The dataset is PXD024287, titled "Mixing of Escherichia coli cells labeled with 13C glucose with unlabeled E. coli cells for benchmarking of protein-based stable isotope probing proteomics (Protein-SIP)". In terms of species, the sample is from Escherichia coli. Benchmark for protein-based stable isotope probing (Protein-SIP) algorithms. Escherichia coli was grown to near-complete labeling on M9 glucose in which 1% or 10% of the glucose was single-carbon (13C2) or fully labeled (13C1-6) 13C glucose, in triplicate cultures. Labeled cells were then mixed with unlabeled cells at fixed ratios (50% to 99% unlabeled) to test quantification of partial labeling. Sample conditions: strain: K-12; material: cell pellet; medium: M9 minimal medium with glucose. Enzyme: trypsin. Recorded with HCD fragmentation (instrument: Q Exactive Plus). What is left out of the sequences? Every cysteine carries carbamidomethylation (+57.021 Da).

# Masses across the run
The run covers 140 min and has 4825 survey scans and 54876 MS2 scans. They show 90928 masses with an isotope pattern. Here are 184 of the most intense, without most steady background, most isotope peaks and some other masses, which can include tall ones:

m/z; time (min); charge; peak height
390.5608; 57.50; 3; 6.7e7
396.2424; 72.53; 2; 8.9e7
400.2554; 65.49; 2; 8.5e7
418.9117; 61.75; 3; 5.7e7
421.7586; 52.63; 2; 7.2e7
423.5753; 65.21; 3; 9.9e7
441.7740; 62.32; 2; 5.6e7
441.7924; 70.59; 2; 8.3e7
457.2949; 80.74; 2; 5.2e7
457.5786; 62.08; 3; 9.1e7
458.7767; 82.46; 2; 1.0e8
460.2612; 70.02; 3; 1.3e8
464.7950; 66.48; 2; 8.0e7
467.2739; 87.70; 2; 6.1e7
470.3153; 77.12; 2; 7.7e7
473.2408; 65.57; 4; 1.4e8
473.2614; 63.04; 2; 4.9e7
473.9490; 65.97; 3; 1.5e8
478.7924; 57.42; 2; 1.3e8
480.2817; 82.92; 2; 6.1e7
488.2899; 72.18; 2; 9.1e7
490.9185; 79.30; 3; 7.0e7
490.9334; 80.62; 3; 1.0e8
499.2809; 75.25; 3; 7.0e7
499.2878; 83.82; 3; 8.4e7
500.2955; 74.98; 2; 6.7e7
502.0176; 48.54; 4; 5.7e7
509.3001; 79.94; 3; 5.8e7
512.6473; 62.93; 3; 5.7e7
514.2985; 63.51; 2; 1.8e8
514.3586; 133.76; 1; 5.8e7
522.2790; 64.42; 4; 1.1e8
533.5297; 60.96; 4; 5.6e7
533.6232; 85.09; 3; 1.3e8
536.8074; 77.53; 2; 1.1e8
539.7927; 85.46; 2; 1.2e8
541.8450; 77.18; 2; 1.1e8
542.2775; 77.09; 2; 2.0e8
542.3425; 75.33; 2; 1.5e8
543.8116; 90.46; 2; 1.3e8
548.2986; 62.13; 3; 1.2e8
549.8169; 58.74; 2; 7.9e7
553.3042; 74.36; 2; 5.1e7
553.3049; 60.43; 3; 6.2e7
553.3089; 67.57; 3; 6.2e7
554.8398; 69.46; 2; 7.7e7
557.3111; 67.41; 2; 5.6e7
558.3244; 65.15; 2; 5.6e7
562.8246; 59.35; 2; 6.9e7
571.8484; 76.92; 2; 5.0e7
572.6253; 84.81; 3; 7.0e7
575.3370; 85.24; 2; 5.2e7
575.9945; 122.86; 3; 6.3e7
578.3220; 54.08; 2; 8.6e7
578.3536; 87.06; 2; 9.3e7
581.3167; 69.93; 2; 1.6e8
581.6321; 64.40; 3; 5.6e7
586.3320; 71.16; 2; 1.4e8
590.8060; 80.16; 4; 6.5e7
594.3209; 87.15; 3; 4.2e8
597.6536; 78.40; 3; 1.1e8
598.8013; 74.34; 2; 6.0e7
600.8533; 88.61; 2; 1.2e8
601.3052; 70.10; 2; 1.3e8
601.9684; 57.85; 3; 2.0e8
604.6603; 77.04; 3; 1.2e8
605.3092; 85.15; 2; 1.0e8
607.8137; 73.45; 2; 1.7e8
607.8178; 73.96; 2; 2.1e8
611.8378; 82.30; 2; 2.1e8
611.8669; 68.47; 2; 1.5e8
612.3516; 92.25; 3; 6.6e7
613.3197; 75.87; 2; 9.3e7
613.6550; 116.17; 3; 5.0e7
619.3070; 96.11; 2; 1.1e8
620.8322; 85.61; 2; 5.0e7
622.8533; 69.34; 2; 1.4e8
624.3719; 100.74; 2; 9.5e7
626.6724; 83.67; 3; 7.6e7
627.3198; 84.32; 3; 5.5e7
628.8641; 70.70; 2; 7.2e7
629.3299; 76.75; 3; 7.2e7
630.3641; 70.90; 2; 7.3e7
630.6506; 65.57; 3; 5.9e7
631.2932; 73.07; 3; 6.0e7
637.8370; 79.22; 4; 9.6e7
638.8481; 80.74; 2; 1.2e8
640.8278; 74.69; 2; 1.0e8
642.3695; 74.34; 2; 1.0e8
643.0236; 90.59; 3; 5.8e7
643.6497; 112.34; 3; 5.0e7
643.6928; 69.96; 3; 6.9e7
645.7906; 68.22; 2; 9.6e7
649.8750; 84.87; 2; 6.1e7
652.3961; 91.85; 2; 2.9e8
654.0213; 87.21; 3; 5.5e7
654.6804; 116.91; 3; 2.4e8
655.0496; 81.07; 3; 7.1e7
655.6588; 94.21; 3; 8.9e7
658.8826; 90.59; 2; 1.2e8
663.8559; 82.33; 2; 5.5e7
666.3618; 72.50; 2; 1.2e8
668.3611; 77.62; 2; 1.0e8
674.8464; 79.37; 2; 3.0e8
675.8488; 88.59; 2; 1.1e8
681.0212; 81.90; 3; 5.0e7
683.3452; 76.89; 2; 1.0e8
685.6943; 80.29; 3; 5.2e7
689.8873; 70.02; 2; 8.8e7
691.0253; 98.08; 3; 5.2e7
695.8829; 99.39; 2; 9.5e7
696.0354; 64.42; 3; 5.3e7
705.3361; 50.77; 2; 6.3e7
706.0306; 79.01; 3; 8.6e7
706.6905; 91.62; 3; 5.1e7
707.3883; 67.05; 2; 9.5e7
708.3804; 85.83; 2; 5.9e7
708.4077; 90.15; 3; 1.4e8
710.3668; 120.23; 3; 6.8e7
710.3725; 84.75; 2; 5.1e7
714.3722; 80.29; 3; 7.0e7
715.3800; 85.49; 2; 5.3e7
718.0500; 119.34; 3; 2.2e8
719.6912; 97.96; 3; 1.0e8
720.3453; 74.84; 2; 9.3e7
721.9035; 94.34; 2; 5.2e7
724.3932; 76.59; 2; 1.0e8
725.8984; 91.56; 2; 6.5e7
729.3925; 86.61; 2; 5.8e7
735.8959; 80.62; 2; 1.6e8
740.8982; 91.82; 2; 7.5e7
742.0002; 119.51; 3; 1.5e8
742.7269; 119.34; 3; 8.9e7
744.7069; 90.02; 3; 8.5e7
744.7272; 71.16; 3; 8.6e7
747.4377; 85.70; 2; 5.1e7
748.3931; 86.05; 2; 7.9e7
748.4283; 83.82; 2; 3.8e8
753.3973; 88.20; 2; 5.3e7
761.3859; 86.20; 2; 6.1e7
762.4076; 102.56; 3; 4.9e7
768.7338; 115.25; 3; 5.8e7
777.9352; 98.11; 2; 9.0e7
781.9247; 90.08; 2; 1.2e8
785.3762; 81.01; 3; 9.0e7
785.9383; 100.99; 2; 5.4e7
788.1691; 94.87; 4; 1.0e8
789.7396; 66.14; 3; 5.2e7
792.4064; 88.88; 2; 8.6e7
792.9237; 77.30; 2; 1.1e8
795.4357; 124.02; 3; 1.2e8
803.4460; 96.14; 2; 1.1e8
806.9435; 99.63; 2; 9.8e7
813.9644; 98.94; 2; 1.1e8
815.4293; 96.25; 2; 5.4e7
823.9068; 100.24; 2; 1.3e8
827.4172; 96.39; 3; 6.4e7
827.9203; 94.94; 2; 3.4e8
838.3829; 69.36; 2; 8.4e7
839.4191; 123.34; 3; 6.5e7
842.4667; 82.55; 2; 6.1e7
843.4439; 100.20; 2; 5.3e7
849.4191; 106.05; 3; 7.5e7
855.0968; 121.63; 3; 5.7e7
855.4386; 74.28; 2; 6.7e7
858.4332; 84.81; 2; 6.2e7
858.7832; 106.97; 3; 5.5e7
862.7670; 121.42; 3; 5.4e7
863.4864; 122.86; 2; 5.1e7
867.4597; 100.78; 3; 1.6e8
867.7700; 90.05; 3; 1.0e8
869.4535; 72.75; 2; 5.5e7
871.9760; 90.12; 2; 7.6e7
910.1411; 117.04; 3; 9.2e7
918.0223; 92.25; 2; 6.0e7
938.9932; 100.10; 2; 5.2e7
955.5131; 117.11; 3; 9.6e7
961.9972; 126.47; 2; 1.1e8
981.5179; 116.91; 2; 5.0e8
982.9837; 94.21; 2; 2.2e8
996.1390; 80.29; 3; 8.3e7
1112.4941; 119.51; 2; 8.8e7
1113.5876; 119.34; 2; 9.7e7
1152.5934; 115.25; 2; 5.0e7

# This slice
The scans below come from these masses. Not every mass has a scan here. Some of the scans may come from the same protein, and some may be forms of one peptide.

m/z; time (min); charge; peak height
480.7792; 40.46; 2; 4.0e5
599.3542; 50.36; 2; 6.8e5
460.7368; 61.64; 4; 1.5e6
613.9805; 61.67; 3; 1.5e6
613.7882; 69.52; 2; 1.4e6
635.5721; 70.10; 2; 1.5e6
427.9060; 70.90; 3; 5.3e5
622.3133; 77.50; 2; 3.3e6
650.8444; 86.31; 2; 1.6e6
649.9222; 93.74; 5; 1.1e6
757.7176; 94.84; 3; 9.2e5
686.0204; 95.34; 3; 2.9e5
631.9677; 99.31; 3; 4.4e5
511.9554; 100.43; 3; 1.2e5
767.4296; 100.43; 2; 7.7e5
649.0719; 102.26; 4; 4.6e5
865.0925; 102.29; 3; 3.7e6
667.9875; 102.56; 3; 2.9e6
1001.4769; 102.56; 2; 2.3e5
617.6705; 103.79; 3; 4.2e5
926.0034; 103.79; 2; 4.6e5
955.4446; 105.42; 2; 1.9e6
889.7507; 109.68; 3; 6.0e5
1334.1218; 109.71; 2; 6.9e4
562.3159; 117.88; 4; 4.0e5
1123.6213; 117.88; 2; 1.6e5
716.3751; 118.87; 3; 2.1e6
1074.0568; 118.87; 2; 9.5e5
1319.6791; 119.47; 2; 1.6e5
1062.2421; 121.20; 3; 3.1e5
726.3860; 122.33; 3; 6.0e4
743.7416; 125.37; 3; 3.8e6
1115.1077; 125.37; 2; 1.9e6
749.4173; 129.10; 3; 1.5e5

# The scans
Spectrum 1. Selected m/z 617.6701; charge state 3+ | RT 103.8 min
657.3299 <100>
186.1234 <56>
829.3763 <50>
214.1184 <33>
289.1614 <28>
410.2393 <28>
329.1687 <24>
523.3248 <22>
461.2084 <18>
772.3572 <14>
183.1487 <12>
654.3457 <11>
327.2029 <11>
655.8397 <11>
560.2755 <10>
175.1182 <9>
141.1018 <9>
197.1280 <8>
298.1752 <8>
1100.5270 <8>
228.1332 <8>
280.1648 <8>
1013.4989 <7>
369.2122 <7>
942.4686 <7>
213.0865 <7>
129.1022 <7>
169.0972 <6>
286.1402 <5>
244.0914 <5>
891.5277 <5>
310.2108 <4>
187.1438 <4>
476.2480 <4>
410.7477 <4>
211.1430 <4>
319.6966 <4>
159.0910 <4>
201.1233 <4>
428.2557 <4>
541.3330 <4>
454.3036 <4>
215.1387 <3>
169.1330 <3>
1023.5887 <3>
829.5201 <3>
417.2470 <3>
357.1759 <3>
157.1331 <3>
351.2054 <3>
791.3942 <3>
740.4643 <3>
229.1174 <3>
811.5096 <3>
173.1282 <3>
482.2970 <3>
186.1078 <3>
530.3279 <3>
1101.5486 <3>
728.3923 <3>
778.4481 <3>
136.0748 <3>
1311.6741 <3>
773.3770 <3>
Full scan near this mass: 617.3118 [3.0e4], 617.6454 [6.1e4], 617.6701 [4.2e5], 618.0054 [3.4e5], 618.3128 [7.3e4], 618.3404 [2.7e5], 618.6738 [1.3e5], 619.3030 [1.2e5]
Fragment matches: 657.33 y6; 186.12 a2; 829.38 y8; 214.12 b2; 289.16 y2; 410.24 b4-H2O; 329.17 y6^2+; 523.32 b5-H2O; 461.21 y4; 772.36 y7; 183.15 int(IP-CO); 327.20 b3; 655.84 y13^2+; 560.28 y5; 175.12 y1; 197.13 int(PV); 298.18 int(PLS); 1100.53 y11; 280.16 int(PLS-H2O); 1013.50 y10; 369.21 int(PLSA); 942.47 y9; 213.09 int(DP); 286.14 int(LGD); 891.53 b9-H2O; 187.14 int(LT-CO); 211.14 int(IP); 201.12 int(LS); 428.26 b4; 541.33 b5; 215.14 int(LT); 169.13 int(PV-CO); 173.13 int(LS-CO); 482.30 int(PLSAL)
Possible peptides:
* NVLTIPLSALGDPVGDNR (99%)
From: Macrolide export protein MacA (macA, P64176)
Further peaks fit a co-eluting peptide: AGDIAAAIGLKDVTTGDTLCDPDAPIILER, 5+, precursor 617.12. Ions: 244.09 b3; 357.18 b4; 417.25 y3; 530.33 y4; 740.46 y6

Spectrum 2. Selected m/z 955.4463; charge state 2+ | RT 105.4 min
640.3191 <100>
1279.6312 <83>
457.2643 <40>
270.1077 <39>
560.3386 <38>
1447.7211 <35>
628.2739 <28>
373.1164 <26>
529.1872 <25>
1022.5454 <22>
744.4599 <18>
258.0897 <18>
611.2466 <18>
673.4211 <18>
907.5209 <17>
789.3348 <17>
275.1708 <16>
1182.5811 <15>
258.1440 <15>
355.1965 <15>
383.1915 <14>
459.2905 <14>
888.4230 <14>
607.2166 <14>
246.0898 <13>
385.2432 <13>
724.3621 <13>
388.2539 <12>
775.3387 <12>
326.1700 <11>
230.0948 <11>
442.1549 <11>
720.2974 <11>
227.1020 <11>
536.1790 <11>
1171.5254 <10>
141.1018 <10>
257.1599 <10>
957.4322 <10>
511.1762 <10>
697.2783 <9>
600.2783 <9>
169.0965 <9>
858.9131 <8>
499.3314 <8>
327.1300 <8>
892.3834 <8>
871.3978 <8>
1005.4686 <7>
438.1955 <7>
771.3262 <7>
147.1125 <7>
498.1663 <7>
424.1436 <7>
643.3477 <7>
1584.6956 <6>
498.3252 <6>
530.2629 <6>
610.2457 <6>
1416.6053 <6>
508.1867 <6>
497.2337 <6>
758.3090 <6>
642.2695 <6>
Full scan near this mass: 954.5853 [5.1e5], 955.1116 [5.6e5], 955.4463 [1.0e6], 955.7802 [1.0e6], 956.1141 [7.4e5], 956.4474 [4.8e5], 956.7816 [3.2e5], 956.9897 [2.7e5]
Fragment matches: 355.20 a4; 383.19 b4; 326.17 b3; 147.11 y1; 530.26 b5
Possible peptides:
* DIPGFCTFM(ox)EHELVAK (90%)
From: Sulfur carrier protein TusA (tusA, P0A892)

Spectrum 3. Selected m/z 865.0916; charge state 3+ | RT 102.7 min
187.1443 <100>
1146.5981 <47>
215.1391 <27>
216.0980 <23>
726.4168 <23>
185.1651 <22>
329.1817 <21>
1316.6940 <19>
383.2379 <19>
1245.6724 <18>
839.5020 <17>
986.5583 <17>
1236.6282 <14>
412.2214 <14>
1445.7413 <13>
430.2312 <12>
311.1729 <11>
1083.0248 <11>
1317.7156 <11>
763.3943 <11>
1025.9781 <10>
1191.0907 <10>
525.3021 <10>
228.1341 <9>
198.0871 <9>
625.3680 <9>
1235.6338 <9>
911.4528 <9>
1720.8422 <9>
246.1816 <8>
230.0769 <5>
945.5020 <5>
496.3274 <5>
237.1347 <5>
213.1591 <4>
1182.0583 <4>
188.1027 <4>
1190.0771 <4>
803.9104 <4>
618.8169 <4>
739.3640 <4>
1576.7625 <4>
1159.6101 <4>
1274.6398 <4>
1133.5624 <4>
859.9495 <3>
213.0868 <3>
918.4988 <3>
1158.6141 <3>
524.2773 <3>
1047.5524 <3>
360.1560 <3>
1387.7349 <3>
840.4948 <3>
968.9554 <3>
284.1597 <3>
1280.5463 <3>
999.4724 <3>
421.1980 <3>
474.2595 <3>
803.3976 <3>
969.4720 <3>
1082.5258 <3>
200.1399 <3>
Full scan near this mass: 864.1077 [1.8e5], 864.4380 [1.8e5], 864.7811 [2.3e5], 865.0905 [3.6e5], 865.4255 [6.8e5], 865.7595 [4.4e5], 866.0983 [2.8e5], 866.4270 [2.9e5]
Fragment matches: 187.14 a2; 1146.60 y9; 215.14 b2; 216.10 int(NT); 726.42 y6; 329.18 b3; 1316.69 y11; 383.24 y3; 1245.67 y10; 839.50 y7; 986.56 y8; 412.22 b4-H2O; 1445.74 y12; 430.23 b4; 311.17 b3-H2O; 1025.98 y18^2+; 525.30 b5-H2O; 228.13 int(IN); 198.09 int(NT-H2O); 625.37 y5; 911.45 y16^2+; 1720.84 y15; 246.18 y2; 230.08 int(ND); 496.33 y4; 237.13 int(HV); 188.10 int(NT-CO); 1190.08 y21^2+; 1576.76 y13; 968.96 y17^2+; 999.47 b10-H2O; 1082.53 y19^2+; 200.14 int(IN-CO)
Possible peptides:
* TINTLNDTGSMEAVCFLTELHVK (99%)
From: Cytosol aminopeptidase (pepA, P68768)

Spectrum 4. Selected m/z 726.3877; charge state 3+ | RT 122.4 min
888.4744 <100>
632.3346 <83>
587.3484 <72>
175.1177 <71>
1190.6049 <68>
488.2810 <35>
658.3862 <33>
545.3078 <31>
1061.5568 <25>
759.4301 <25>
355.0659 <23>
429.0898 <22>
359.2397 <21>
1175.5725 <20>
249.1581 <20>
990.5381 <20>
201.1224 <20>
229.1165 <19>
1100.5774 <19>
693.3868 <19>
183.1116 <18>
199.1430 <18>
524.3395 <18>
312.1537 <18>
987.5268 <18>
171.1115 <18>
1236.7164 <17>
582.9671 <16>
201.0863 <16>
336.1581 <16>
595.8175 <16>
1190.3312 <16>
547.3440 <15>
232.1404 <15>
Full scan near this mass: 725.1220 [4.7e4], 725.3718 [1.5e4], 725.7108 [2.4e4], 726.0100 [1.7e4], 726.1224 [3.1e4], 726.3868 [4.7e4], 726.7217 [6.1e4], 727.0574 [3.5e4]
Fragment matches: 888.47 y8; 587.35 y5; 175.12 y1; 1190.60 b11; 488.28 y4; 658.39 y6; 1061.56 b10; 759.43 y7; 359.24 y3; 990.54 b9; 201.12 int(EV-CO); 229.12 int(EV); 524.34 b5; 171.11 a2; 201.09 int(AE)
Possible peptides:
* TPVILMTAYAEVETAVEALR (98%)
From: Regulatory protein AtoC (atoC, Q06065)

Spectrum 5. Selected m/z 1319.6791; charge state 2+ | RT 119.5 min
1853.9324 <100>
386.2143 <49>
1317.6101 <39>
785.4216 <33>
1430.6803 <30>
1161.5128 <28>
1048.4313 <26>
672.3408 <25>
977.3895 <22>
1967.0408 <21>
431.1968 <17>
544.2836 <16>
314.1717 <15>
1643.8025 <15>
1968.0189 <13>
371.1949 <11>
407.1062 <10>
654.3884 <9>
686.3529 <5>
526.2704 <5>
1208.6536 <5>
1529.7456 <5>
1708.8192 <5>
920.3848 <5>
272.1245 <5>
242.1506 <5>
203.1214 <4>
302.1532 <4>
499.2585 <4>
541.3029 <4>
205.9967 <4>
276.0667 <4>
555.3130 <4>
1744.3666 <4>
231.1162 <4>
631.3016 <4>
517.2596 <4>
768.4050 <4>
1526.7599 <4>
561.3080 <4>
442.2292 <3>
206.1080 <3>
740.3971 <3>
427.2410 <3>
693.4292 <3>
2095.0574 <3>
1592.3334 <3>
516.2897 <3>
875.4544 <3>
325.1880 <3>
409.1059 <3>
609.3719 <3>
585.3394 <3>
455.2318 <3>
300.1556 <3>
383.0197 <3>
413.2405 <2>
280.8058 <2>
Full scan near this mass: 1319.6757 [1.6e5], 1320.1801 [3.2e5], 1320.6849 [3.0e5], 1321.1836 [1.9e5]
Fragment matches: 1853.93 y18; 386.21 y4; 1317.61 y13; 785.42 b7; 1430.68 y14; 1161.51 y11; 1048.43 y10; 672.34 b6; 977.39 y9; 1967.04 y19; 431.20 b4; 544.28 b5; 314.17 int(AEL); 1643.80 y16; 371.19 int(ELQ); 526.27 b5-H2O; 1208.65 b11; 1529.75 y15; 920.38 y8; 242.15 int(LQ); 203.12 a2; 302.15 b3; 231.12 b2; 631.30 y6; 517.26 y5; 768.41 b7-NH3; 442.23 int(AELQ); 2095.06 y20; 325.19 int(PIN); 300.16 int(VAE); 413.24 int(VAEL)
Possible peptides:
* MVAELQLPINVIGVLAGCENMPGGR (99%)
From: Cytosol aminopeptidase (pepA, P68768)

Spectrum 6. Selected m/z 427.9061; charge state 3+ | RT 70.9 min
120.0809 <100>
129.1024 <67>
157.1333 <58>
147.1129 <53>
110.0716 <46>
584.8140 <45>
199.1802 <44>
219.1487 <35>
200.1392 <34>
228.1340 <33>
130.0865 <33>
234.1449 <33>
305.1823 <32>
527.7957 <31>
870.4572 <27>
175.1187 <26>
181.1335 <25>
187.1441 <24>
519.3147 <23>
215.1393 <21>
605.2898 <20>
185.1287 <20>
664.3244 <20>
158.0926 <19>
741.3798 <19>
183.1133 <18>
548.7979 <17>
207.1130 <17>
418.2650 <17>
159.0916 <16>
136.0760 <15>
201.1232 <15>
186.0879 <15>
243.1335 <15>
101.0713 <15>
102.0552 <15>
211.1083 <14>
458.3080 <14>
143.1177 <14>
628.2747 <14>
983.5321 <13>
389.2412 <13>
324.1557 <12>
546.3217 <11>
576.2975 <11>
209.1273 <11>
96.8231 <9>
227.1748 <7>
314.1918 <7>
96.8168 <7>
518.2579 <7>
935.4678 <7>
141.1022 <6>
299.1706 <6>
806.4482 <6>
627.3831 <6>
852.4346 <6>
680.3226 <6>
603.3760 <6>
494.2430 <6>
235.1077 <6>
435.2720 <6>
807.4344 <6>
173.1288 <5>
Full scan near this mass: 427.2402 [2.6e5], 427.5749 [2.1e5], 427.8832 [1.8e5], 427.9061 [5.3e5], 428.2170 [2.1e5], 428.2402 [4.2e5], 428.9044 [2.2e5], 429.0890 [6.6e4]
Fragment matches: none made
Possible peptides: unknown

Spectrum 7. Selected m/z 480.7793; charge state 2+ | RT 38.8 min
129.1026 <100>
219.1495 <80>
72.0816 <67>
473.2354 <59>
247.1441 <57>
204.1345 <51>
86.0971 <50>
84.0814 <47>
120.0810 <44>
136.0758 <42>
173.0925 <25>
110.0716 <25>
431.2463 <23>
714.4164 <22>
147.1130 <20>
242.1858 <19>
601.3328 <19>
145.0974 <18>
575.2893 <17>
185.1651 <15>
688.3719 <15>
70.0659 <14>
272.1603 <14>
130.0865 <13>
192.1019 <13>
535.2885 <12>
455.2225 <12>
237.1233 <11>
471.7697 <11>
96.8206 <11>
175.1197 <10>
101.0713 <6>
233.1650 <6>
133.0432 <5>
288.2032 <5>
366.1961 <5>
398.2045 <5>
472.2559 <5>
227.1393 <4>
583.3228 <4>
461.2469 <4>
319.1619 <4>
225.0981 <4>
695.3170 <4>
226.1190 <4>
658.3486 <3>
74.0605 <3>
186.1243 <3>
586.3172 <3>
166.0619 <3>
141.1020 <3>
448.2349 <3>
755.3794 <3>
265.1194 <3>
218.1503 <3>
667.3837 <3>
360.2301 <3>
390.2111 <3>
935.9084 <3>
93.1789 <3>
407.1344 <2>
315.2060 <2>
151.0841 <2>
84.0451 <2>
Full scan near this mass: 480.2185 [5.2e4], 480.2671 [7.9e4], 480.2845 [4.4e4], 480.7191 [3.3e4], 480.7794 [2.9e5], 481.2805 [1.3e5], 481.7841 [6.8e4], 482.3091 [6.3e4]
Fragment matches: 129.10 y1-H2O; 219.15 a2; 72.08 imm V; 473.24 y5; 247.14 b2; 204.13 y2; 86.10 imm L/I; 84.08 imm K-NH3; 120.08 imm F; 431.25 y8^2+; 714.42 y7; 147.11 y1; 242.19 int(IK); 601.33 y6; 70.07 imm P; 130.09 y1-NH3; 237.12 y5^2+; 471.77 parent-H2O^2+; 398.20 int(KPGN(deam)); 319.16 y3; 186.12 y2-H2O; 360.23 b3
Possible peptides:
* VFIKPGN(deam)GK (99%)
From: Small ribosomal subunit protein uS9 (rpsI, P0A7X5)

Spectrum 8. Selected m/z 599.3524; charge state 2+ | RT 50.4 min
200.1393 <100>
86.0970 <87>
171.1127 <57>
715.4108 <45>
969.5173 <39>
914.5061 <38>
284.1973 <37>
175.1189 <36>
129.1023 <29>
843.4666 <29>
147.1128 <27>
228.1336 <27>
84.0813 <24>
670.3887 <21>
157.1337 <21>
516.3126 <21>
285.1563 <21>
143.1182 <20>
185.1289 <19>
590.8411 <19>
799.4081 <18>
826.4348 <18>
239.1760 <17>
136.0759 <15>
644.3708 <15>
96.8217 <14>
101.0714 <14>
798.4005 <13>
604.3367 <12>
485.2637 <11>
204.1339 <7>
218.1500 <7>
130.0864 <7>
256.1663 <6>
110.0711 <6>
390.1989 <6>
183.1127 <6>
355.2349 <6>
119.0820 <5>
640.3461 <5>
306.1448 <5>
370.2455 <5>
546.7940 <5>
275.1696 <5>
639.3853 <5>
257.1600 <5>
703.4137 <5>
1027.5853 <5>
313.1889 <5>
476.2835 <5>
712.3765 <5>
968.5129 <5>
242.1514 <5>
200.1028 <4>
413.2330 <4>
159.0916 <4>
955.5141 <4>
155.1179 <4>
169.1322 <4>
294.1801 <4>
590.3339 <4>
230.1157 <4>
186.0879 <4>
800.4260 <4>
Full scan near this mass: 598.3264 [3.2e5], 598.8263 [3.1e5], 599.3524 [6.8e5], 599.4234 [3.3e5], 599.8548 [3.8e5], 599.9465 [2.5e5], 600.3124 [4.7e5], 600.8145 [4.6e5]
Fragment matches: 200.14 y2-H2O; 86.10 imm L/I; 171.11 b2; 715.41 y7; 914.51 y9; 284.20 b3; 129.10 y1-H2O; 843.47 y8; 147.11 y1; 84.08 imm K-NH3; 157.13 int(AL-CO); 516.31 y5; 143.12 a2; 185.13 int(AL); 590.84 parent-NH3^2+; 826.43 y8-NH3; 644.37 y6; 101.07 imm Q; 218.15 y2; 130.09 y1-NH3; 256.17 int(ALA); 355.23 b4; 1027.59 y10; 313.19 int(LAQ); 242.15 int(QL); 200.10 int(AQ); 186.09 int(QG)
Possible peptides:
* VALAQAQGQLAK (99%)
From: Multidrug resistance protein MdtA (mdtA, Q8X7J5)
Further peaks fit a co-eluting peptide: NIGISAHIDAGK, 2+, precursor 598.33. Ions: 204.13 y2; 228.13 b2; 275.17 y3; 285.16 b3; 390.20 y4; 968.51 y10

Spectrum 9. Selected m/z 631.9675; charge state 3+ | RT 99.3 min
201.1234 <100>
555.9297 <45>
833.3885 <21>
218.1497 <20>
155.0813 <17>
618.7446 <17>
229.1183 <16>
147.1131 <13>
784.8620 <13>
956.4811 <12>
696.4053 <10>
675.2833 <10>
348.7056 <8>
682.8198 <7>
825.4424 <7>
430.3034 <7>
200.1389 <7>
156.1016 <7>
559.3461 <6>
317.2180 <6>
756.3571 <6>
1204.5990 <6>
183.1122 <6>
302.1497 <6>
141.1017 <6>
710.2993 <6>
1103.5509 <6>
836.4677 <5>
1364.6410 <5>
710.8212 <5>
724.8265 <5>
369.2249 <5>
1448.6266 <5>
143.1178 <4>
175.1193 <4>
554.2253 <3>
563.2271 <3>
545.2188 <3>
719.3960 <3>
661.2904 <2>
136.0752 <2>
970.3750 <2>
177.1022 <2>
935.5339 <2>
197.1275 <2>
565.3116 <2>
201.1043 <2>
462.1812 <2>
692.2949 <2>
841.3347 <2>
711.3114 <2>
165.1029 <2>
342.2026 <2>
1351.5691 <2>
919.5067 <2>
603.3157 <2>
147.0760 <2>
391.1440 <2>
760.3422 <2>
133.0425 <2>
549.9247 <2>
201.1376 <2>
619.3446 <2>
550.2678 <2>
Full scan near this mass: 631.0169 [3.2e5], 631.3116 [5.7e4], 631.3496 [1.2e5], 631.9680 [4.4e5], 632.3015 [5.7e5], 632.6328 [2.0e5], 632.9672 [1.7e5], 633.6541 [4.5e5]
Fragment matches: 201.12 a2; 555.93 y14^3+; 833.39 y14^2+; 218.15 y2; 155.08 int(PG); 229.12 b2; 147.11 y1; 784.86 y13^2+; 956.48 y8; 696.41 y6; 348.71 y6^2+; 682.82 y11^2+; 825.44 y7; 430.30 y4; 200.14 y2-H2O; 559.35 y5; 317.22 y3; 756.36 y12^2+; 1204.60 y10; 302.15 int(PGF); 710.30 int(PGFCTF); 1103.55 y9; 1364.64 y11; 563.23 int(PGFCT); 545.22 int(FMEH); 462.18 int(PGFC); 342.20 int(ELV); 133.04 imm C(cam)
Possible peptides:
* DIPGFCTFMEHELVAK (99%)
From: Sulfur carrier protein TusA (tusA, P0A892)

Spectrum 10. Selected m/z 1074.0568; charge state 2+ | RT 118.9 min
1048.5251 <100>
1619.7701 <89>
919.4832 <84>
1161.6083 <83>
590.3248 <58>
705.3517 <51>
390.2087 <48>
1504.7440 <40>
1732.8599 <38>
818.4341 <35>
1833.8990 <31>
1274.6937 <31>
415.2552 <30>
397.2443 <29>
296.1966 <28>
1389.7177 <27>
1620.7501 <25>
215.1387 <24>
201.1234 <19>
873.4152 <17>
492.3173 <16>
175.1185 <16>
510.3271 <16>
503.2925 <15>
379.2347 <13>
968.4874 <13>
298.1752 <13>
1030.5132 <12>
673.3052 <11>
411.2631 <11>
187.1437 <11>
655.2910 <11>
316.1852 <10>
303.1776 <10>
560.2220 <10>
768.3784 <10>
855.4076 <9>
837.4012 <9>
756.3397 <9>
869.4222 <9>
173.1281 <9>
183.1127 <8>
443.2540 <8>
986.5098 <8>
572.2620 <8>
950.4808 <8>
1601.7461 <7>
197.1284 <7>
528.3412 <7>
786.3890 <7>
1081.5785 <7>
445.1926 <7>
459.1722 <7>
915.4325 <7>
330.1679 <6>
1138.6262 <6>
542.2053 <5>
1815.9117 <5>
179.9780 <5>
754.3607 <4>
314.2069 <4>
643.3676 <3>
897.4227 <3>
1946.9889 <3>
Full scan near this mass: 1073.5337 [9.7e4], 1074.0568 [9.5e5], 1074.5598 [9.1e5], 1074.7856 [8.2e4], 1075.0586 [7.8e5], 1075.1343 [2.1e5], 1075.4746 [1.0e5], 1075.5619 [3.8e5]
Fragment matches: 1048.53 y9; 1619.77 y14; 919.48 y8; 1161.61 y10; 590.32 y5; 705.35 y6; 390.21 y3; 1504.74 y13; 1732.86 y15; 818.43 y7; 1833.90 y16; 1274.69 y11; 415.26 b4; 397.24 b4-H2O; 296.20 b3-H2O; 1389.72 y12; 215.14 int(TI); 201.12 b2; 873.42 b8; 175.12 y1; 510.33 b5-H2O; 503.29 y4; 968.49 b9-H2O; 298.18 int(TIT-H2O); 1030.51 y9-H2O; 187.14 int(TI-CO); 316.19 int(TIT); 303.18 y2; 855.41 b8-H2O; 173.13 a2; 183.11 b2-H2O; 986.51 b9; 197.13 int(TI-H2O); 528.34 b5; 1081.58 b10-H2O; 445.19 int(TLDD); 459.17 int(LDDD); 330.17 int(TLD); 1815.91 y16-H2O; 314.21 b3; 643.37 b6; 1946.99 y17
Possible peptides:
* VTITLDDDLLETLDSLSQR (99%)
From: Nickel-responsive regulator (nikR, P0A6Z8)

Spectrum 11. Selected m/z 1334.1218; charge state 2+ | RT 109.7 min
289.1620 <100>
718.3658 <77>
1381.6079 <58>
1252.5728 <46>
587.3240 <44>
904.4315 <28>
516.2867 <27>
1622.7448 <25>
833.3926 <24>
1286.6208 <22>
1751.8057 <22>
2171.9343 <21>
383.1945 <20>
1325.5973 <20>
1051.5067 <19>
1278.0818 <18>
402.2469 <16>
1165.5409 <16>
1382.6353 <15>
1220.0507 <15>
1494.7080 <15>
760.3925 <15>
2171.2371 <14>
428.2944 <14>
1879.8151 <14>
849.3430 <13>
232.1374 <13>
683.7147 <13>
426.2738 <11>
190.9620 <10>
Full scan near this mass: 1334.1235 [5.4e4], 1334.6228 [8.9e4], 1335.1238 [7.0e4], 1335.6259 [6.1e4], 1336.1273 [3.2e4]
Fragment matches: 289.16 y3; 718.37 y7; 1381.61 y13; 1252.57 y12; 587.32 y6; 904.43 y9; 516.29 y5; 1622.74 y15; 833.39 y8; 1286.62 b11; 1751.81 y16; 2171.93 y19; 383.19 int(PLGD); 1325.60 parent-NH3^2+; 1051.51 y10; 402.25 y4; 1165.54 y11; 1220.05 y22-H2O^2+; 1494.71 y14; 232.14 y2
Possible peptides:
* LPLGDEYQEQLESNFADMANIGGR (99%)
From: Cytosol aminopeptidase (pepA, P68768)

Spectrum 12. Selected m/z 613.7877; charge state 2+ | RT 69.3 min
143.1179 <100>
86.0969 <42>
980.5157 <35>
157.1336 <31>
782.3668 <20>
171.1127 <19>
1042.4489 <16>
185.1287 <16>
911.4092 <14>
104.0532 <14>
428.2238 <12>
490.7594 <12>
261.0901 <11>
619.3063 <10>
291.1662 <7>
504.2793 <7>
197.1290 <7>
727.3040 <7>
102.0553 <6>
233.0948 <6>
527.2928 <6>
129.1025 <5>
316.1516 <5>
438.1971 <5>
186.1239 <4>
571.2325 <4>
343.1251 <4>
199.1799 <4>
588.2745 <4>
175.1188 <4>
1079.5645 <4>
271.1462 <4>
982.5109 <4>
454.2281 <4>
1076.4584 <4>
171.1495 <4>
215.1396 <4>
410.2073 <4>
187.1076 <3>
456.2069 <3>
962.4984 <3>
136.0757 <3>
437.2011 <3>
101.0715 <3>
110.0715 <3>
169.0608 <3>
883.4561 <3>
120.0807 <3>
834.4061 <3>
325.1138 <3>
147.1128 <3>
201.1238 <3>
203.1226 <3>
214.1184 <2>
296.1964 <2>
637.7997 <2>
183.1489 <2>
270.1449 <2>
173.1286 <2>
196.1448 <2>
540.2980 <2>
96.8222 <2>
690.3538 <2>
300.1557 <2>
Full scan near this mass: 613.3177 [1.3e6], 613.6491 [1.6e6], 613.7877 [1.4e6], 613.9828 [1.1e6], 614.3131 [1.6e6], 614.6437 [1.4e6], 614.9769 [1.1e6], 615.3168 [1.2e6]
Fragment matches: 86.10 imm L/I; 157.13 a2; 782.37 y6; 1042.45 y8; 185.13 b2; 911.41 y7; 104.05 imm M; 619.31 y5; 504.28 y4; 102.06 imm E; 175.12 y1; 456.21 y7^2+; 136.08 imm Y
Possible peptides:
* ALMEYDESLR (99%)
From: Small ribosomal subunit protein uS9 (rpsI, P0A7X5)
Further peaks fit a co-eluting peptide: GIEGSSLDVPENIVHSGK, 3+, precursor 613.32. Ions: 147.11 y1; 171.11 b2; 291.17 y3; 300.16 b3; 428.22 y4; 527.29 y5; 883.46 y8; 980.52 y9

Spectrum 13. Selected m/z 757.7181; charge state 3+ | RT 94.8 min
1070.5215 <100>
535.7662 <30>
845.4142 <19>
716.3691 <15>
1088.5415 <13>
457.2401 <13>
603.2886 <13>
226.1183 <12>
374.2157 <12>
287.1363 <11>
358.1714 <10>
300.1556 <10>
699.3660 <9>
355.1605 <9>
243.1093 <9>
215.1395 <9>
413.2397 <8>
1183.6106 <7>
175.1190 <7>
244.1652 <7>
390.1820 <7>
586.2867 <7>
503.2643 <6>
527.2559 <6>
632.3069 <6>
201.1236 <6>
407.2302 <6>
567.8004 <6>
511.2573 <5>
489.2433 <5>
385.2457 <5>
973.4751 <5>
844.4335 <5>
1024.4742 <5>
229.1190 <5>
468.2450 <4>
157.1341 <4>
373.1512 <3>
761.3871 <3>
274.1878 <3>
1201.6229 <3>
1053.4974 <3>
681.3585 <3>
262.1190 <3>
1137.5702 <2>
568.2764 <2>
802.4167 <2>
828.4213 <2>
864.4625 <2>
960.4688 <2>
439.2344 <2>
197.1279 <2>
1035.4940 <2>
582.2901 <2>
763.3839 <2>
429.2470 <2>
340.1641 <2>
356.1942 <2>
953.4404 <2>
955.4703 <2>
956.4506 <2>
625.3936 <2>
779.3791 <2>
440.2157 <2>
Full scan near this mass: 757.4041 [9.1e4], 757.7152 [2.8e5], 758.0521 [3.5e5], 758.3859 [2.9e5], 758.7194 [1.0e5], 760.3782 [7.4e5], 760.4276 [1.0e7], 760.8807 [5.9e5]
Fragment matches: 1070.52 y9; 535.77 y9^2+; 845.41 y7; 716.37 y6; 1088.54 b10; 457.24 b5; 603.29 y5; 226.12 int(PQ); 374.22 y3; 287.14 b3; 358.17 b4; 300.16 int(AVE); 699.37 b7; 355.16 int(PQE); 243.11 int(NQ); 413.24 int(AVEL); 1183.61 y10; 175.12 y1; 586.29 b6; 503.26 int(LFNQ); 527.26 y9-NH3^2+; 201.12 int(VE-CO); 489.24 y4; 973.48 y8; 229.12 int(VE); 468.25 int(LPQE); 1201.62 b11; 1053.50 y9-NH3; 681.36 b7-H2O; 262.12 int(FN); 568.28 b6-H2O; 828.42 b8-H2O; 960.47 b9; 439.23 b5-H2O; 582.29 int(PQELN); 429.25 a5; 340.16 b4-H2O; 356.19 int(NQL); 955.47 y8-H2O; 956.45 y8-NH3; 440.22 b5-NH3
Possible peptides:
* TGQAVELFNQLPQELNDAQR (99%)
From: Penicillin-binding protein activator LpoA (lpoA, P45464)

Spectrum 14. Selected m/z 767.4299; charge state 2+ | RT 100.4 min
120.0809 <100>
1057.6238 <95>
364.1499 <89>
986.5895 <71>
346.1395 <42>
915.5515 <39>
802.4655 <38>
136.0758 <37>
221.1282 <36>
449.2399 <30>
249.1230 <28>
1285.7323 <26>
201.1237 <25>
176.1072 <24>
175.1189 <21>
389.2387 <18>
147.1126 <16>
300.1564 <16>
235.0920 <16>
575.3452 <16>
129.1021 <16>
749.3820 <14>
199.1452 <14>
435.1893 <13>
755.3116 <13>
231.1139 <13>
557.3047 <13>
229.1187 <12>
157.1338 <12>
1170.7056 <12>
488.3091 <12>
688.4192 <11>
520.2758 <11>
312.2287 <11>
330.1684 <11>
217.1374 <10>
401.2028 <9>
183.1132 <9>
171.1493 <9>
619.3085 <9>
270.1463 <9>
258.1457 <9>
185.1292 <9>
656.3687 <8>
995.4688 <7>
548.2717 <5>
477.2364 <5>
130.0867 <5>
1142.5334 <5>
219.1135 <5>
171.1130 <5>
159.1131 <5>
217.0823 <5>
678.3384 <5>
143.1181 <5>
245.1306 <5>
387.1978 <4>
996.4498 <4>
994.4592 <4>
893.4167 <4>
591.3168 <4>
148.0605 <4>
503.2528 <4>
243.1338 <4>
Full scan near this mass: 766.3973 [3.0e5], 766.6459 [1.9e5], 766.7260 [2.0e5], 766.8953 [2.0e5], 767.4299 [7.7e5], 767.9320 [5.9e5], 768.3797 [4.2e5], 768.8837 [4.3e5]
Fragment matches: 120.08 imm F; 1057.62 y10; 364.15 b3; 986.59 y9; 346.14 b3-H2O; 915.55 y8; 802.47 y7; 221.13 a2; 449.24 a4; 249.12 b2; 1285.73 y12; 201.12 int(LS); 389.24 y3; 147.11 y1; 300.16 int(DIA); 575.35 y5; 129.10 y1-H2O; 231.11 b2-H2O; 229.12 int(DI); 157.13 int(IA-CO); 1170.71 y11; 488.31 y4; 688.42 y6; 520.28 a5; 330.17 int(TDI); 401.20 int(TDIA); 183.11 int(LS-H2O); 619.31 b6; 258.15 y2-H2O; 185.13 int(IA); 548.27 b5; 477.24 b4; 130.09 y1-NH3; 217.08 int(TD); 591.32 a6; 243.13 int(LE)
Possible peptides:
* FTDIAALNLSVLEK (99%)
From: 1-deoxy-D-xylulose 5-phosphate reductoisomerase (dxr, Q8X8Y1)

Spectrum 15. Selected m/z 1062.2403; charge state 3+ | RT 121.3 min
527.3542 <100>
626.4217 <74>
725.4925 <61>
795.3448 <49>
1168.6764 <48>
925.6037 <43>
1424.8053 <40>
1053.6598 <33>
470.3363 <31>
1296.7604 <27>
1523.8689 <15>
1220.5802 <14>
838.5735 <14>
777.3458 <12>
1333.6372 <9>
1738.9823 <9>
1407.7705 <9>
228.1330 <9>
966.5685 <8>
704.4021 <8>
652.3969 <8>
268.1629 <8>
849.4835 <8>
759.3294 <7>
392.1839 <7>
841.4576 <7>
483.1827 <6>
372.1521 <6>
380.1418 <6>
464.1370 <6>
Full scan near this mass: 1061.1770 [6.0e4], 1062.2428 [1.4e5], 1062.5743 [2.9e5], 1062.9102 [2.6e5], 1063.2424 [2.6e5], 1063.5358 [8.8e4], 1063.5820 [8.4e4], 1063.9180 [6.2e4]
Fragment matches: 527.35 y5; 626.42 y6; 725.49 y7; 795.34 b7; 1168.68 y12; 925.60 y9; 1424.81 y14; 1053.66 y11; 470.34 y4; 1296.76 y13; 1523.87 y15; 1220.58 b11; 838.57 y8; 777.35 b7-H2O; 1333.64 b12; 1738.98 y17; 1407.77 y14-NH3; 228.13 int(QV); 704.40 y14-NH3^2+; 652.40 int(PLSQIL); 268.16 int(GPL); 392.18 b3; 372.15 int(QQD); 380.14 int(YDT)
Possible peptides:
* IYDTSSQPLSQILSQVQQDGASIVVGPLLK (99%)
From: Penicillin-binding protein activator LpoA (lpoA, P45464)

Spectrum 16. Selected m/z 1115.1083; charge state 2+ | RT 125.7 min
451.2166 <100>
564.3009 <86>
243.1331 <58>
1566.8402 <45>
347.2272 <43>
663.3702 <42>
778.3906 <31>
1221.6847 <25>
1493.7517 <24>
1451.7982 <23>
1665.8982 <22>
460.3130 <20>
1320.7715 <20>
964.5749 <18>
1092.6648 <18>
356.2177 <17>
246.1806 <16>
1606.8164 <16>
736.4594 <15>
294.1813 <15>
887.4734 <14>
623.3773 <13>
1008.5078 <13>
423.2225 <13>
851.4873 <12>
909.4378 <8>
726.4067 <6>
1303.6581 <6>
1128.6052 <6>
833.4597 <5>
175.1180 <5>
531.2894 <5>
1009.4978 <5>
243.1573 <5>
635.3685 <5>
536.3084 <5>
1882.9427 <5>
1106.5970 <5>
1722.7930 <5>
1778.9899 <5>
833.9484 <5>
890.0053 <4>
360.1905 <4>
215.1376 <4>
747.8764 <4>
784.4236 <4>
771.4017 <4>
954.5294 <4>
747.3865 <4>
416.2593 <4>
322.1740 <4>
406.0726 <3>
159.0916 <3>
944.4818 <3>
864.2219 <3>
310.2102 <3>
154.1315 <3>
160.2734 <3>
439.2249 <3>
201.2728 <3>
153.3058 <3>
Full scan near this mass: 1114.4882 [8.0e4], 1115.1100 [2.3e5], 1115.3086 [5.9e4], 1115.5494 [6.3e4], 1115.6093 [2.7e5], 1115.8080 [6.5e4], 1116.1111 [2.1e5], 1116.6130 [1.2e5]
Fragment matches: 451.22 b4; 564.30 b5; 243.13 int(LE); 1566.84 y13; 347.23 y3; 663.37 b6; 778.39 b7; 1221.68 y10; 1493.75 b13; 1451.80 y12; 1665.90 y14; 460.31 y4; 1320.77 y11; 964.57 y8; 1092.66 y9; 356.22 int(LEL); 246.18 y2; 1606.82 b14; 736.46 y6; 294.18 a3; 623.38 y5; 1008.51 b9; 423.22 a4; 851.49 y7; 909.44 b8; 726.41 y12^2+; 833.46 y14^2+; 536.31 a5; 1106.60 parent-NH3^2+; 1778.99 y15; 890.01 y15^2+; 215.14 int(IT); 954.53 y16^2+; 747.39 b13^2+; 322.17 b3
Possible peptides:
* (pyro)-QPLELVDMVEKLDLYITVK (99%)
From: Small ribosomal subunit protein uS9 (rpsI, P0A7X5)

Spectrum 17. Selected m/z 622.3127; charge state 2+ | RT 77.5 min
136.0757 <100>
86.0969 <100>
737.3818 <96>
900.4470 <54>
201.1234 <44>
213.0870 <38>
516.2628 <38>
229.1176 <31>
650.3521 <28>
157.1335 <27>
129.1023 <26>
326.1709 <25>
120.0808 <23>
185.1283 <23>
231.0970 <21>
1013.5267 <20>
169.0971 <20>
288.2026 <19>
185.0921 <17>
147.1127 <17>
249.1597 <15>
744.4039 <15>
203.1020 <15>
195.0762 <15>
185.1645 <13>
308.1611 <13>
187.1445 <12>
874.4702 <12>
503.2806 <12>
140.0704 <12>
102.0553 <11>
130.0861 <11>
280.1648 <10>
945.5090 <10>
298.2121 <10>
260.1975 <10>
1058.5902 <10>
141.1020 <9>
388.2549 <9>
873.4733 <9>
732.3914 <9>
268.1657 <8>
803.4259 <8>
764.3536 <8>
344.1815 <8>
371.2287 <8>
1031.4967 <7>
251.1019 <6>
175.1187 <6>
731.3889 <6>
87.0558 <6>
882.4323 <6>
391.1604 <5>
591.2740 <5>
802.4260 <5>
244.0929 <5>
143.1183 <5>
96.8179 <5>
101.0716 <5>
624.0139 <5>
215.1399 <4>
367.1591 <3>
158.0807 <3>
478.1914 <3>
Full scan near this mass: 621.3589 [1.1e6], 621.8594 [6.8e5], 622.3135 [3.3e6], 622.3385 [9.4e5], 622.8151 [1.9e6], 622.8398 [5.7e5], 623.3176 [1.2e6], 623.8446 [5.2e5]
Fragment matches: 136.08 imm Y; 86.10 imm L/I; 737.38 y6; 900.45 y7; 213.09 b2-H2O; 650.35 y5; 129.10 y1-H2O; 326.17 b3-H2O; 120.08 imm F; 231.10 b2; 1013.53 y8; 147.11 y1; 203.10 a2; 187.14 int(TL-CO); 503.28 y4; 102.06 a1; 130.09 y1-NH3; 260.20 y2; 388.25 y3; 344.18 b3; 371.23 y3-NH3; 251.10 int(YS); 882.43 y7-H2O; 391.16 int(FDQ); 244.09 int(DQ); 101.07 imm Q; 215.14 int(TL); 478.19 int(SFDQ)
Possible peptides:
* ETLYSFDQLK (99%)
From: Cytosol aminopeptidase (pepA, P68768)

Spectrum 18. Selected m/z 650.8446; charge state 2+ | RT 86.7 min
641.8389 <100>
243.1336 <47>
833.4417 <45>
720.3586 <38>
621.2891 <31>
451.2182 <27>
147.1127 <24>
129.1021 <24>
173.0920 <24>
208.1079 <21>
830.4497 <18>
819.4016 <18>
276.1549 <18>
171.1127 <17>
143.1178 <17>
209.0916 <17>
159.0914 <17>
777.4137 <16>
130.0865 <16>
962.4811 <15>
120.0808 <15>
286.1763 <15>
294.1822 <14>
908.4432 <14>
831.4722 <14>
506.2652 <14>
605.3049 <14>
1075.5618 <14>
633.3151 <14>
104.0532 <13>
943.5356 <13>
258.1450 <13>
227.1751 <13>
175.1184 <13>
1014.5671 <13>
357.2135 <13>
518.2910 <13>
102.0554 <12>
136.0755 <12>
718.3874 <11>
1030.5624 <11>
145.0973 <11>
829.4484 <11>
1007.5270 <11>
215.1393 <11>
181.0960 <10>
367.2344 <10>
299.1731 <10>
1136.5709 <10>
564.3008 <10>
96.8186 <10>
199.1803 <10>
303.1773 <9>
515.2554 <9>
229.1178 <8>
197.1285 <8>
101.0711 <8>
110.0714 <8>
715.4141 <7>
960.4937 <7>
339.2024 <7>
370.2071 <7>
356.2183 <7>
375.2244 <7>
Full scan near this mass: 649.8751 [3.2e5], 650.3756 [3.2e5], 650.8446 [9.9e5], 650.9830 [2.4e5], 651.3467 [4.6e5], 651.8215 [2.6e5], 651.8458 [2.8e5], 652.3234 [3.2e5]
Fragment matches: 641.84 parent-H2O^2+; 243.13 int(LE); 833.44 y7; 720.36 y6; 621.29 y5; 451.22 b4-NH3; 147.11 y1; 129.10 y1-H2O; 208.11 b2-H2O; 276.15 y2; 209.09 b2-NH3; 777.41 b7-H2O; 130.09 y1-NH3; 962.48 y8; 506.27 y4; 1075.56 y9; 104.05 imm M; 258.15 y2-H2O; 357.21 y3-H2O; 102.06 imm E; 1007.53 b9-H2O; 215.14 int(LE-CO); 1136.57 b10-H2O; 564.30 b5-NH3; 229.12 int(VE); 101.07 a1; 339.20 b3; 356.22 int(LEL); 375.22 y3
Possible peptides:
* QPLELVDMVEK (99%)
From: Small ribosomal subunit protein uS9 (rpsI, P0A7X5)

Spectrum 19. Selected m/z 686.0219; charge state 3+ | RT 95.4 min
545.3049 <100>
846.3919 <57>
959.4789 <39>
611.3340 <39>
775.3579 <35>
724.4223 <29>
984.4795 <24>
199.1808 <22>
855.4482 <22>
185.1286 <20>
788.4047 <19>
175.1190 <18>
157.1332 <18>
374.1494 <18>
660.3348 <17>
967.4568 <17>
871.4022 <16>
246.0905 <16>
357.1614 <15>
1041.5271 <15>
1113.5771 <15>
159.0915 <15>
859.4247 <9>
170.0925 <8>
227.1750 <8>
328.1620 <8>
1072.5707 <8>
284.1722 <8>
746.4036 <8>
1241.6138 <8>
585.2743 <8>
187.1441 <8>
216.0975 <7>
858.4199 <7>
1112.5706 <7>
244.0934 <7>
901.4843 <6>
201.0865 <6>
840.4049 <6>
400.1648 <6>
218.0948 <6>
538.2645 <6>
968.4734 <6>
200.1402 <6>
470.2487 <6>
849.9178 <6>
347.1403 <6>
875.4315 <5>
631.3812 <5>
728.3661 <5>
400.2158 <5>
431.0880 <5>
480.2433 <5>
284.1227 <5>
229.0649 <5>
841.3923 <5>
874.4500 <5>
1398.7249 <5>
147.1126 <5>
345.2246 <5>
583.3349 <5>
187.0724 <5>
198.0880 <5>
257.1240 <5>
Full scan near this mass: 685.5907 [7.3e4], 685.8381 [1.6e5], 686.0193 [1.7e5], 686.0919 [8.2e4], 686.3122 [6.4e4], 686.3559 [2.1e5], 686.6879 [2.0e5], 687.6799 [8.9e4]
Fragment matches: 545.30 y5; 846.39 y8; 959.48 y9; 775.36 y7; 984.48 b9; 199.18 int(LL-CO); 185.13 int(IA); 175.12 y1; 157.13 int(IA-CO); 374.15 b3; 660.33 y6; 967.46 b9-NH3; 871.40 b8; 246.09 b2; 357.16 int(MQP); 227.18 int(LL); 1072.57 y10; 218.09 a2; 480.24 y9^2+; 284.12 int(PGE); 229.06 b2-NH3; 187.07 int(GE)
Possible peptides:
* NMQPGETLLIIADDPATTR (90%)
From: Sulfur carrier protein TusA (tusA, P0A892)
Further peaks fit a co-eluting peptide: MNTALAQQIANEGGVEAWMIAQQHK, 4+, precursor 685.59. Ions: 147.11 y1; 284.17 y2; 347.14 b3; 855.45 y7; 858.42 b8; 1041.53 y8; 1112.57 y9; 1241.61 y10

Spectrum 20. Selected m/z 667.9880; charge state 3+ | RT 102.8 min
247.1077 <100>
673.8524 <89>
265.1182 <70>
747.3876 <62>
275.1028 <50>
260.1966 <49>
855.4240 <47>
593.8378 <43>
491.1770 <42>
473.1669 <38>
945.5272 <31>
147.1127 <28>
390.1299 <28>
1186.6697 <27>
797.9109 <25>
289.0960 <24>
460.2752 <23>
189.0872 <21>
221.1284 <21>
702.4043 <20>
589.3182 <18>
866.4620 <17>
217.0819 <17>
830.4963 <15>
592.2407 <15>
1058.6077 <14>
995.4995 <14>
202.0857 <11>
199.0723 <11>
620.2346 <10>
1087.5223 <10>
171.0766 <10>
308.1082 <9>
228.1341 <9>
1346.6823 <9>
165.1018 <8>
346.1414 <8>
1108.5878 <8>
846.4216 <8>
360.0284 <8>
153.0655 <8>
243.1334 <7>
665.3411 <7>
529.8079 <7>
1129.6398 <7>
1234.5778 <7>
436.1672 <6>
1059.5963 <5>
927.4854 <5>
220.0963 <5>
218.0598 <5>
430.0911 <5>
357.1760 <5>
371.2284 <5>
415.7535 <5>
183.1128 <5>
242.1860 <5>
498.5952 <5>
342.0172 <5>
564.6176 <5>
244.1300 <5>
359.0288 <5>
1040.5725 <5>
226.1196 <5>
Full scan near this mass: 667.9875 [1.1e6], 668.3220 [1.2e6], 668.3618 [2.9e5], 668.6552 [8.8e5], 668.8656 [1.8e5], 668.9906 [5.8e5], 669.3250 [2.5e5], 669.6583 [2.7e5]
Fragment matches: 673.85 y12^2+; 265.12 a2; 747.39 y13^2+; 275.10 b2-H2O; 260.20 y2; 855.42 y15^2+; 593.84 y11^2+; 491.18 b4-H2O; 945.53 y8; 147.11 y1; 390.13 b3-H2O; 1186.67 y11; 797.91 y14^2+; 289.10 int(CGA); 460.28 y4; 189.09 int(DT-CO); 702.40 y6; 589.32 y5; 217.08 int(DT); 830.50 y7; 1058.61 y9; 199.07 int(DT-H2O); 308.11 int(FC); 846.42 y15-H2O^2+; 243.13 int(LE); 665.34 y12-NH3^2+; 529.81 y9^2+; 1129.64 y10; 436.17 int(FCGA); 218.06 int(CG); 357.18 int(GAID); 371.23 y3-H2O; 415.75 y7^2+; 242.19 y2-H2O; 244.13 int(DK)
Possible peptides:
* EYDTFCGAIDKLEAELK (99%)
From: Protein MioC (mioC, P58208)

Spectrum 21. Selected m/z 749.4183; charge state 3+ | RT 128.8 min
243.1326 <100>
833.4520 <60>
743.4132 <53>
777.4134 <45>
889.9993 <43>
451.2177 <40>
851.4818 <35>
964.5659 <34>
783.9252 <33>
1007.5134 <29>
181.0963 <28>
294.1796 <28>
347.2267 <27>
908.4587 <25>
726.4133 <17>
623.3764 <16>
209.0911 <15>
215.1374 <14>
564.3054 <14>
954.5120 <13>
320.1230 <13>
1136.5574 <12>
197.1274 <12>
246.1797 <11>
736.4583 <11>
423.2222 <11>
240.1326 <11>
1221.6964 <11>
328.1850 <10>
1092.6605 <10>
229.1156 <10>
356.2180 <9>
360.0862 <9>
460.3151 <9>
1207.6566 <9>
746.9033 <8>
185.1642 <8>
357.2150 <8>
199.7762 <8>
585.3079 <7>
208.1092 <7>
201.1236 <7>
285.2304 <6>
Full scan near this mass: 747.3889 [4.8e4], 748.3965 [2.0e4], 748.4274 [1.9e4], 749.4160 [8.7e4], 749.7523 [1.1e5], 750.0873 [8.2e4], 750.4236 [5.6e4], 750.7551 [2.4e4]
Compared with scan 16, this peptide measures about 17.03 Da heavier. The peaks in common include scan 16's y7, y8, y9, y10, y12^2+, y14^2+, y15^2+ and y16^2+.
Fragment matches: 243.13 int(LE); 833.45 y14^2+; 743.41 parent-H2O^3+; 777.41 b7-H2O; 890.00 y15^2+; 451.22 b4-NH3; 851.48 y7; 964.57 y8; 783.93 y13^2+; 1007.51 b9-H2O; 347.23 y3; 908.46 b8-H2O; 726.41 y12^2+; 623.38 y5; 209.09 b2-NH3; 215.14 int(IT); 564.31 b5-NH3; 954.51 y16^2+; 1136.56 b10-H2O; 197.13 int(IT-H2O); 246.18 y2; 736.46 y6; 1221.70 y10; 328.19 int(LVD); 1092.66 y9; 229.12 int(VE); 356.22 int(LEL); 460.32 y4; 208.11 b2-H2O; 201.12 int(TV)
Possible peptides:
* QPLELVDMVEKLDLYITVK (99%)
From: Small ribosomal subunit protein uS9 (rpsI, P0A7X5)

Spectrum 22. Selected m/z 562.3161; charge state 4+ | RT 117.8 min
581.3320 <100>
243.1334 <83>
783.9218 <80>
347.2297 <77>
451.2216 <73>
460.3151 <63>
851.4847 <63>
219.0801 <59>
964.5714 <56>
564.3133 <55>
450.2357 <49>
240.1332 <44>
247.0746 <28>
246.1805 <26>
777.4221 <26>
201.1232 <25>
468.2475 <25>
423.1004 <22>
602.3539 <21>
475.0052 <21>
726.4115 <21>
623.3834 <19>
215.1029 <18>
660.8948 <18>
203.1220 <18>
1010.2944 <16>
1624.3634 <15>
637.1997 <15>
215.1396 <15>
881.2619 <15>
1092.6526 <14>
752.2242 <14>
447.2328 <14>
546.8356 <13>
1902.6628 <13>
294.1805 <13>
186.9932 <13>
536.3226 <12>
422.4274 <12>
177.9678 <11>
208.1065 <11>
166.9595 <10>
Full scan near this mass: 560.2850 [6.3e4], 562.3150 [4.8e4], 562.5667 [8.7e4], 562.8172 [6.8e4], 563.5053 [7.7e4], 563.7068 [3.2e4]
The same neutral mass as scan 21, at another charge, but 11 min earlier. Shared peaks include scan 21's y3, y4, y5, y7, y8, y9, y12^2+ and y13^2+.
Fragment matches: 581.33 b5; 243.13 int(LE); 783.92 y13^2+; 347.23 y3; 451.22 b4-NH3; 460.32 y4; 851.48 y7; 219.08 int(DM-CO); 964.57 y8; 564.31 b5-NH3; 450.24 b4-H2O; 247.07 int(DM); 246.18 y2; 777.42 b7-H2O; 201.12 int(TV); 468.25 b4; 602.35 y10-H2O^2+; 726.41 y12^2+; 623.38 y5; 215.10 int(VD); 660.89 y11^2+; 215.14 int(IT); 1092.65 y9; 546.84 y9^2+; 208.11 b2-H2O
Possible peptides:
* QPLELVDMVEKLDLYITVK (99%)
From: Small ribosomal subunit protein uS9 (rpsI, P0A7X5)

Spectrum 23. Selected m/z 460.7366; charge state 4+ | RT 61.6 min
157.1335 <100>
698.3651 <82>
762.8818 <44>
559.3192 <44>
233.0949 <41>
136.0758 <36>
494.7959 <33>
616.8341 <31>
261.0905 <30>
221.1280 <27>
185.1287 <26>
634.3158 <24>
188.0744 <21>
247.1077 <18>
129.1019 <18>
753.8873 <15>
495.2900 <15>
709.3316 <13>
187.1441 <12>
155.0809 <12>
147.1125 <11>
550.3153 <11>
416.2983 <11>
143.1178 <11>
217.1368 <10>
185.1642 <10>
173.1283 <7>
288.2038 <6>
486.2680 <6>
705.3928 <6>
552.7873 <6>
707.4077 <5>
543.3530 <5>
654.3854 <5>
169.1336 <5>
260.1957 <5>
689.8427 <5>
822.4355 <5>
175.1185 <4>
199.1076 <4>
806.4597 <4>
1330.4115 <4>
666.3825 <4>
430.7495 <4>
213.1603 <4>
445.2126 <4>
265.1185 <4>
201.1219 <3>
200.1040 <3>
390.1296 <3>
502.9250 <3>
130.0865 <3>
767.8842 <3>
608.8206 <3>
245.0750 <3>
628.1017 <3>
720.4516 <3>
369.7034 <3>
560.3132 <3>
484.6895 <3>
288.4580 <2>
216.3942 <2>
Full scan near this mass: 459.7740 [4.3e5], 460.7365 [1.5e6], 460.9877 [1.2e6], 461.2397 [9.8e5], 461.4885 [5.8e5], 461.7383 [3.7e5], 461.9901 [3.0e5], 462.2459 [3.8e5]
Fragment matches: 157.13 a2; 698.37 y11^2+; 762.88 y12^2+; 559.32 y9^2+; 233.09 int(ME-CO); 136.08 imm Y; 494.80 y8^2+; 616.83 y10^2+; 261.09 int(ME); 185.13 b2; 129.10 y1-H2O; 753.89 y12-H2O^2+; 147.11 y1; 550.32 y9-H2O^2+; 416.30 y3; 173.13 int(SL-CO); 486.27 int(ESLR); 445.21 b4; 201.12 int(SL); 130.09 y1-NH3; 245.08 int(DE)
Possible peptides:
* ALMEYDESLRSELRK (99%)
From: Small ribosomal subunit protein uS9 (rpsI, P0A7X5)

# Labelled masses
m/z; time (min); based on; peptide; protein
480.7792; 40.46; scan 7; VFIKPGN(deam)GK; rpsI
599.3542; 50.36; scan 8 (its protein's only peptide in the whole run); VALAQAQGQLAK; mdtA (rests on one peptide)
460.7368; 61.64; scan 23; ALMEYDESLRSELRK; rpsI
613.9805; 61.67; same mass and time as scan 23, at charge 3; ALMEYDESLRSELRK; rpsI
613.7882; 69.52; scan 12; ALMEYDESLR; rpsI
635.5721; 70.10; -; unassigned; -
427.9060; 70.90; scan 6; unassigned; -
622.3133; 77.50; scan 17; ETLYSFDQLK; pepA
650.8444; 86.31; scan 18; QPLELVDMVEK; rpsI
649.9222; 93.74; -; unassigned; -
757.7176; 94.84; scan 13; TGQAVELFNQLPQELNDAQR; lpoA
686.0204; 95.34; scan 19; NMQPGETLLIIADDPATTR; tusA
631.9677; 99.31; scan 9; DIPGFCTFMEHELVAK; tusA
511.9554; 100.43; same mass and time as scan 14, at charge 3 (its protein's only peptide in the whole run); FTDIAALNLSVLEK; dxr (rests on one peptide)
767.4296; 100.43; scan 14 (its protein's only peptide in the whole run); FTDIAALNLSVLEK; dxr (rests on one peptide)
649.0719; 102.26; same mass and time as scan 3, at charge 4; TINTLNDTGSMEAVCFLTELHVK; pepA
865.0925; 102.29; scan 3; TINTLNDTGSMEAVCFLTELHVK; pepA
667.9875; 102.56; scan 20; EYDTFCGAIDKLEAELK; mioC
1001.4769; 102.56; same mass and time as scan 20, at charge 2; EYDTFCGAIDKLEAELK; mioC
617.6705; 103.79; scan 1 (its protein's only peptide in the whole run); NVLTIPLSALGDPVGDNR; macA (rests on one peptide)
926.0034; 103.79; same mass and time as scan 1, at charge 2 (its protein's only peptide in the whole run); NVLTIPLSALGDPVGDNR; macA (rests on one peptide)
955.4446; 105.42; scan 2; DIPGFCTFM(ox)EHELVAK; tusA
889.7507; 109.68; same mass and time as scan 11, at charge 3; LPLGDEYQEQLESNFADMANIGGR; pepA
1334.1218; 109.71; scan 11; LPLGDEYQEQLESNFADMANIGGR; pepA
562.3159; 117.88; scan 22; QPLELVDMVEKLDLYITVK; rpsI
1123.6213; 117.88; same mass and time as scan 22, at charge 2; QPLELVDMVEKLDLYITVK; rpsI
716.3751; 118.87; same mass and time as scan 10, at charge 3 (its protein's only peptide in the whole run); VTITLDDDLLETLDSLSQR; nikR (rests on one peptide)
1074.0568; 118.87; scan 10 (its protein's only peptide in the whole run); VTITLDDDLLETLDSLSQR; nikR (rests on one peptide)
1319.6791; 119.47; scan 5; MVAELQLPINVIGVLAGCENMPGGR; pepA
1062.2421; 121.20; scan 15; IYDTSSQPLSQILSQVQQDGASIVVGPLLK; lpoA
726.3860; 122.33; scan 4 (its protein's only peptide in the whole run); TPVILMTAYAEVETAVEALR; atoC (rests on one peptide)
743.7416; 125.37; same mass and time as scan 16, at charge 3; (pyro)-QPLELVDMVEKLDLYITVK; rpsI
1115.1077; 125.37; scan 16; (pyro)-QPLELVDMVEKLDLYITVK; rpsI
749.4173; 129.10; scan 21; QPLELVDMVEKLDLYITVK; rpsI

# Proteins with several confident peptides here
- Scans 2, 9 and 19: 2 peptides of Sulfur carrier protein TusA (tusA, P0A892). These scans cover residues 32-66 of its 81 residues.
- Scans 3, 5, 11 and 17: 4 peptides of Cytosol aminopeptidase (pepA, P68768). These scans cover residues 96-118, 135-144, 306-330 and 420-443 of its 503 residues.
- Scans 7, 12, 16, 18, 21, 22 and 23: 5 peptides of Small ribosomal subunit protein uS9 (rpsI, P0A7X5). These scans cover residues 19-27, 50-68 and 86-100 of its 130 residues.
- Scans 13 and 15: 2 peptides of Penicillin-binding protein activator LpoA (lpoA, P45464). These scans cover residues 79-98 and 360-389 of its 678 residues.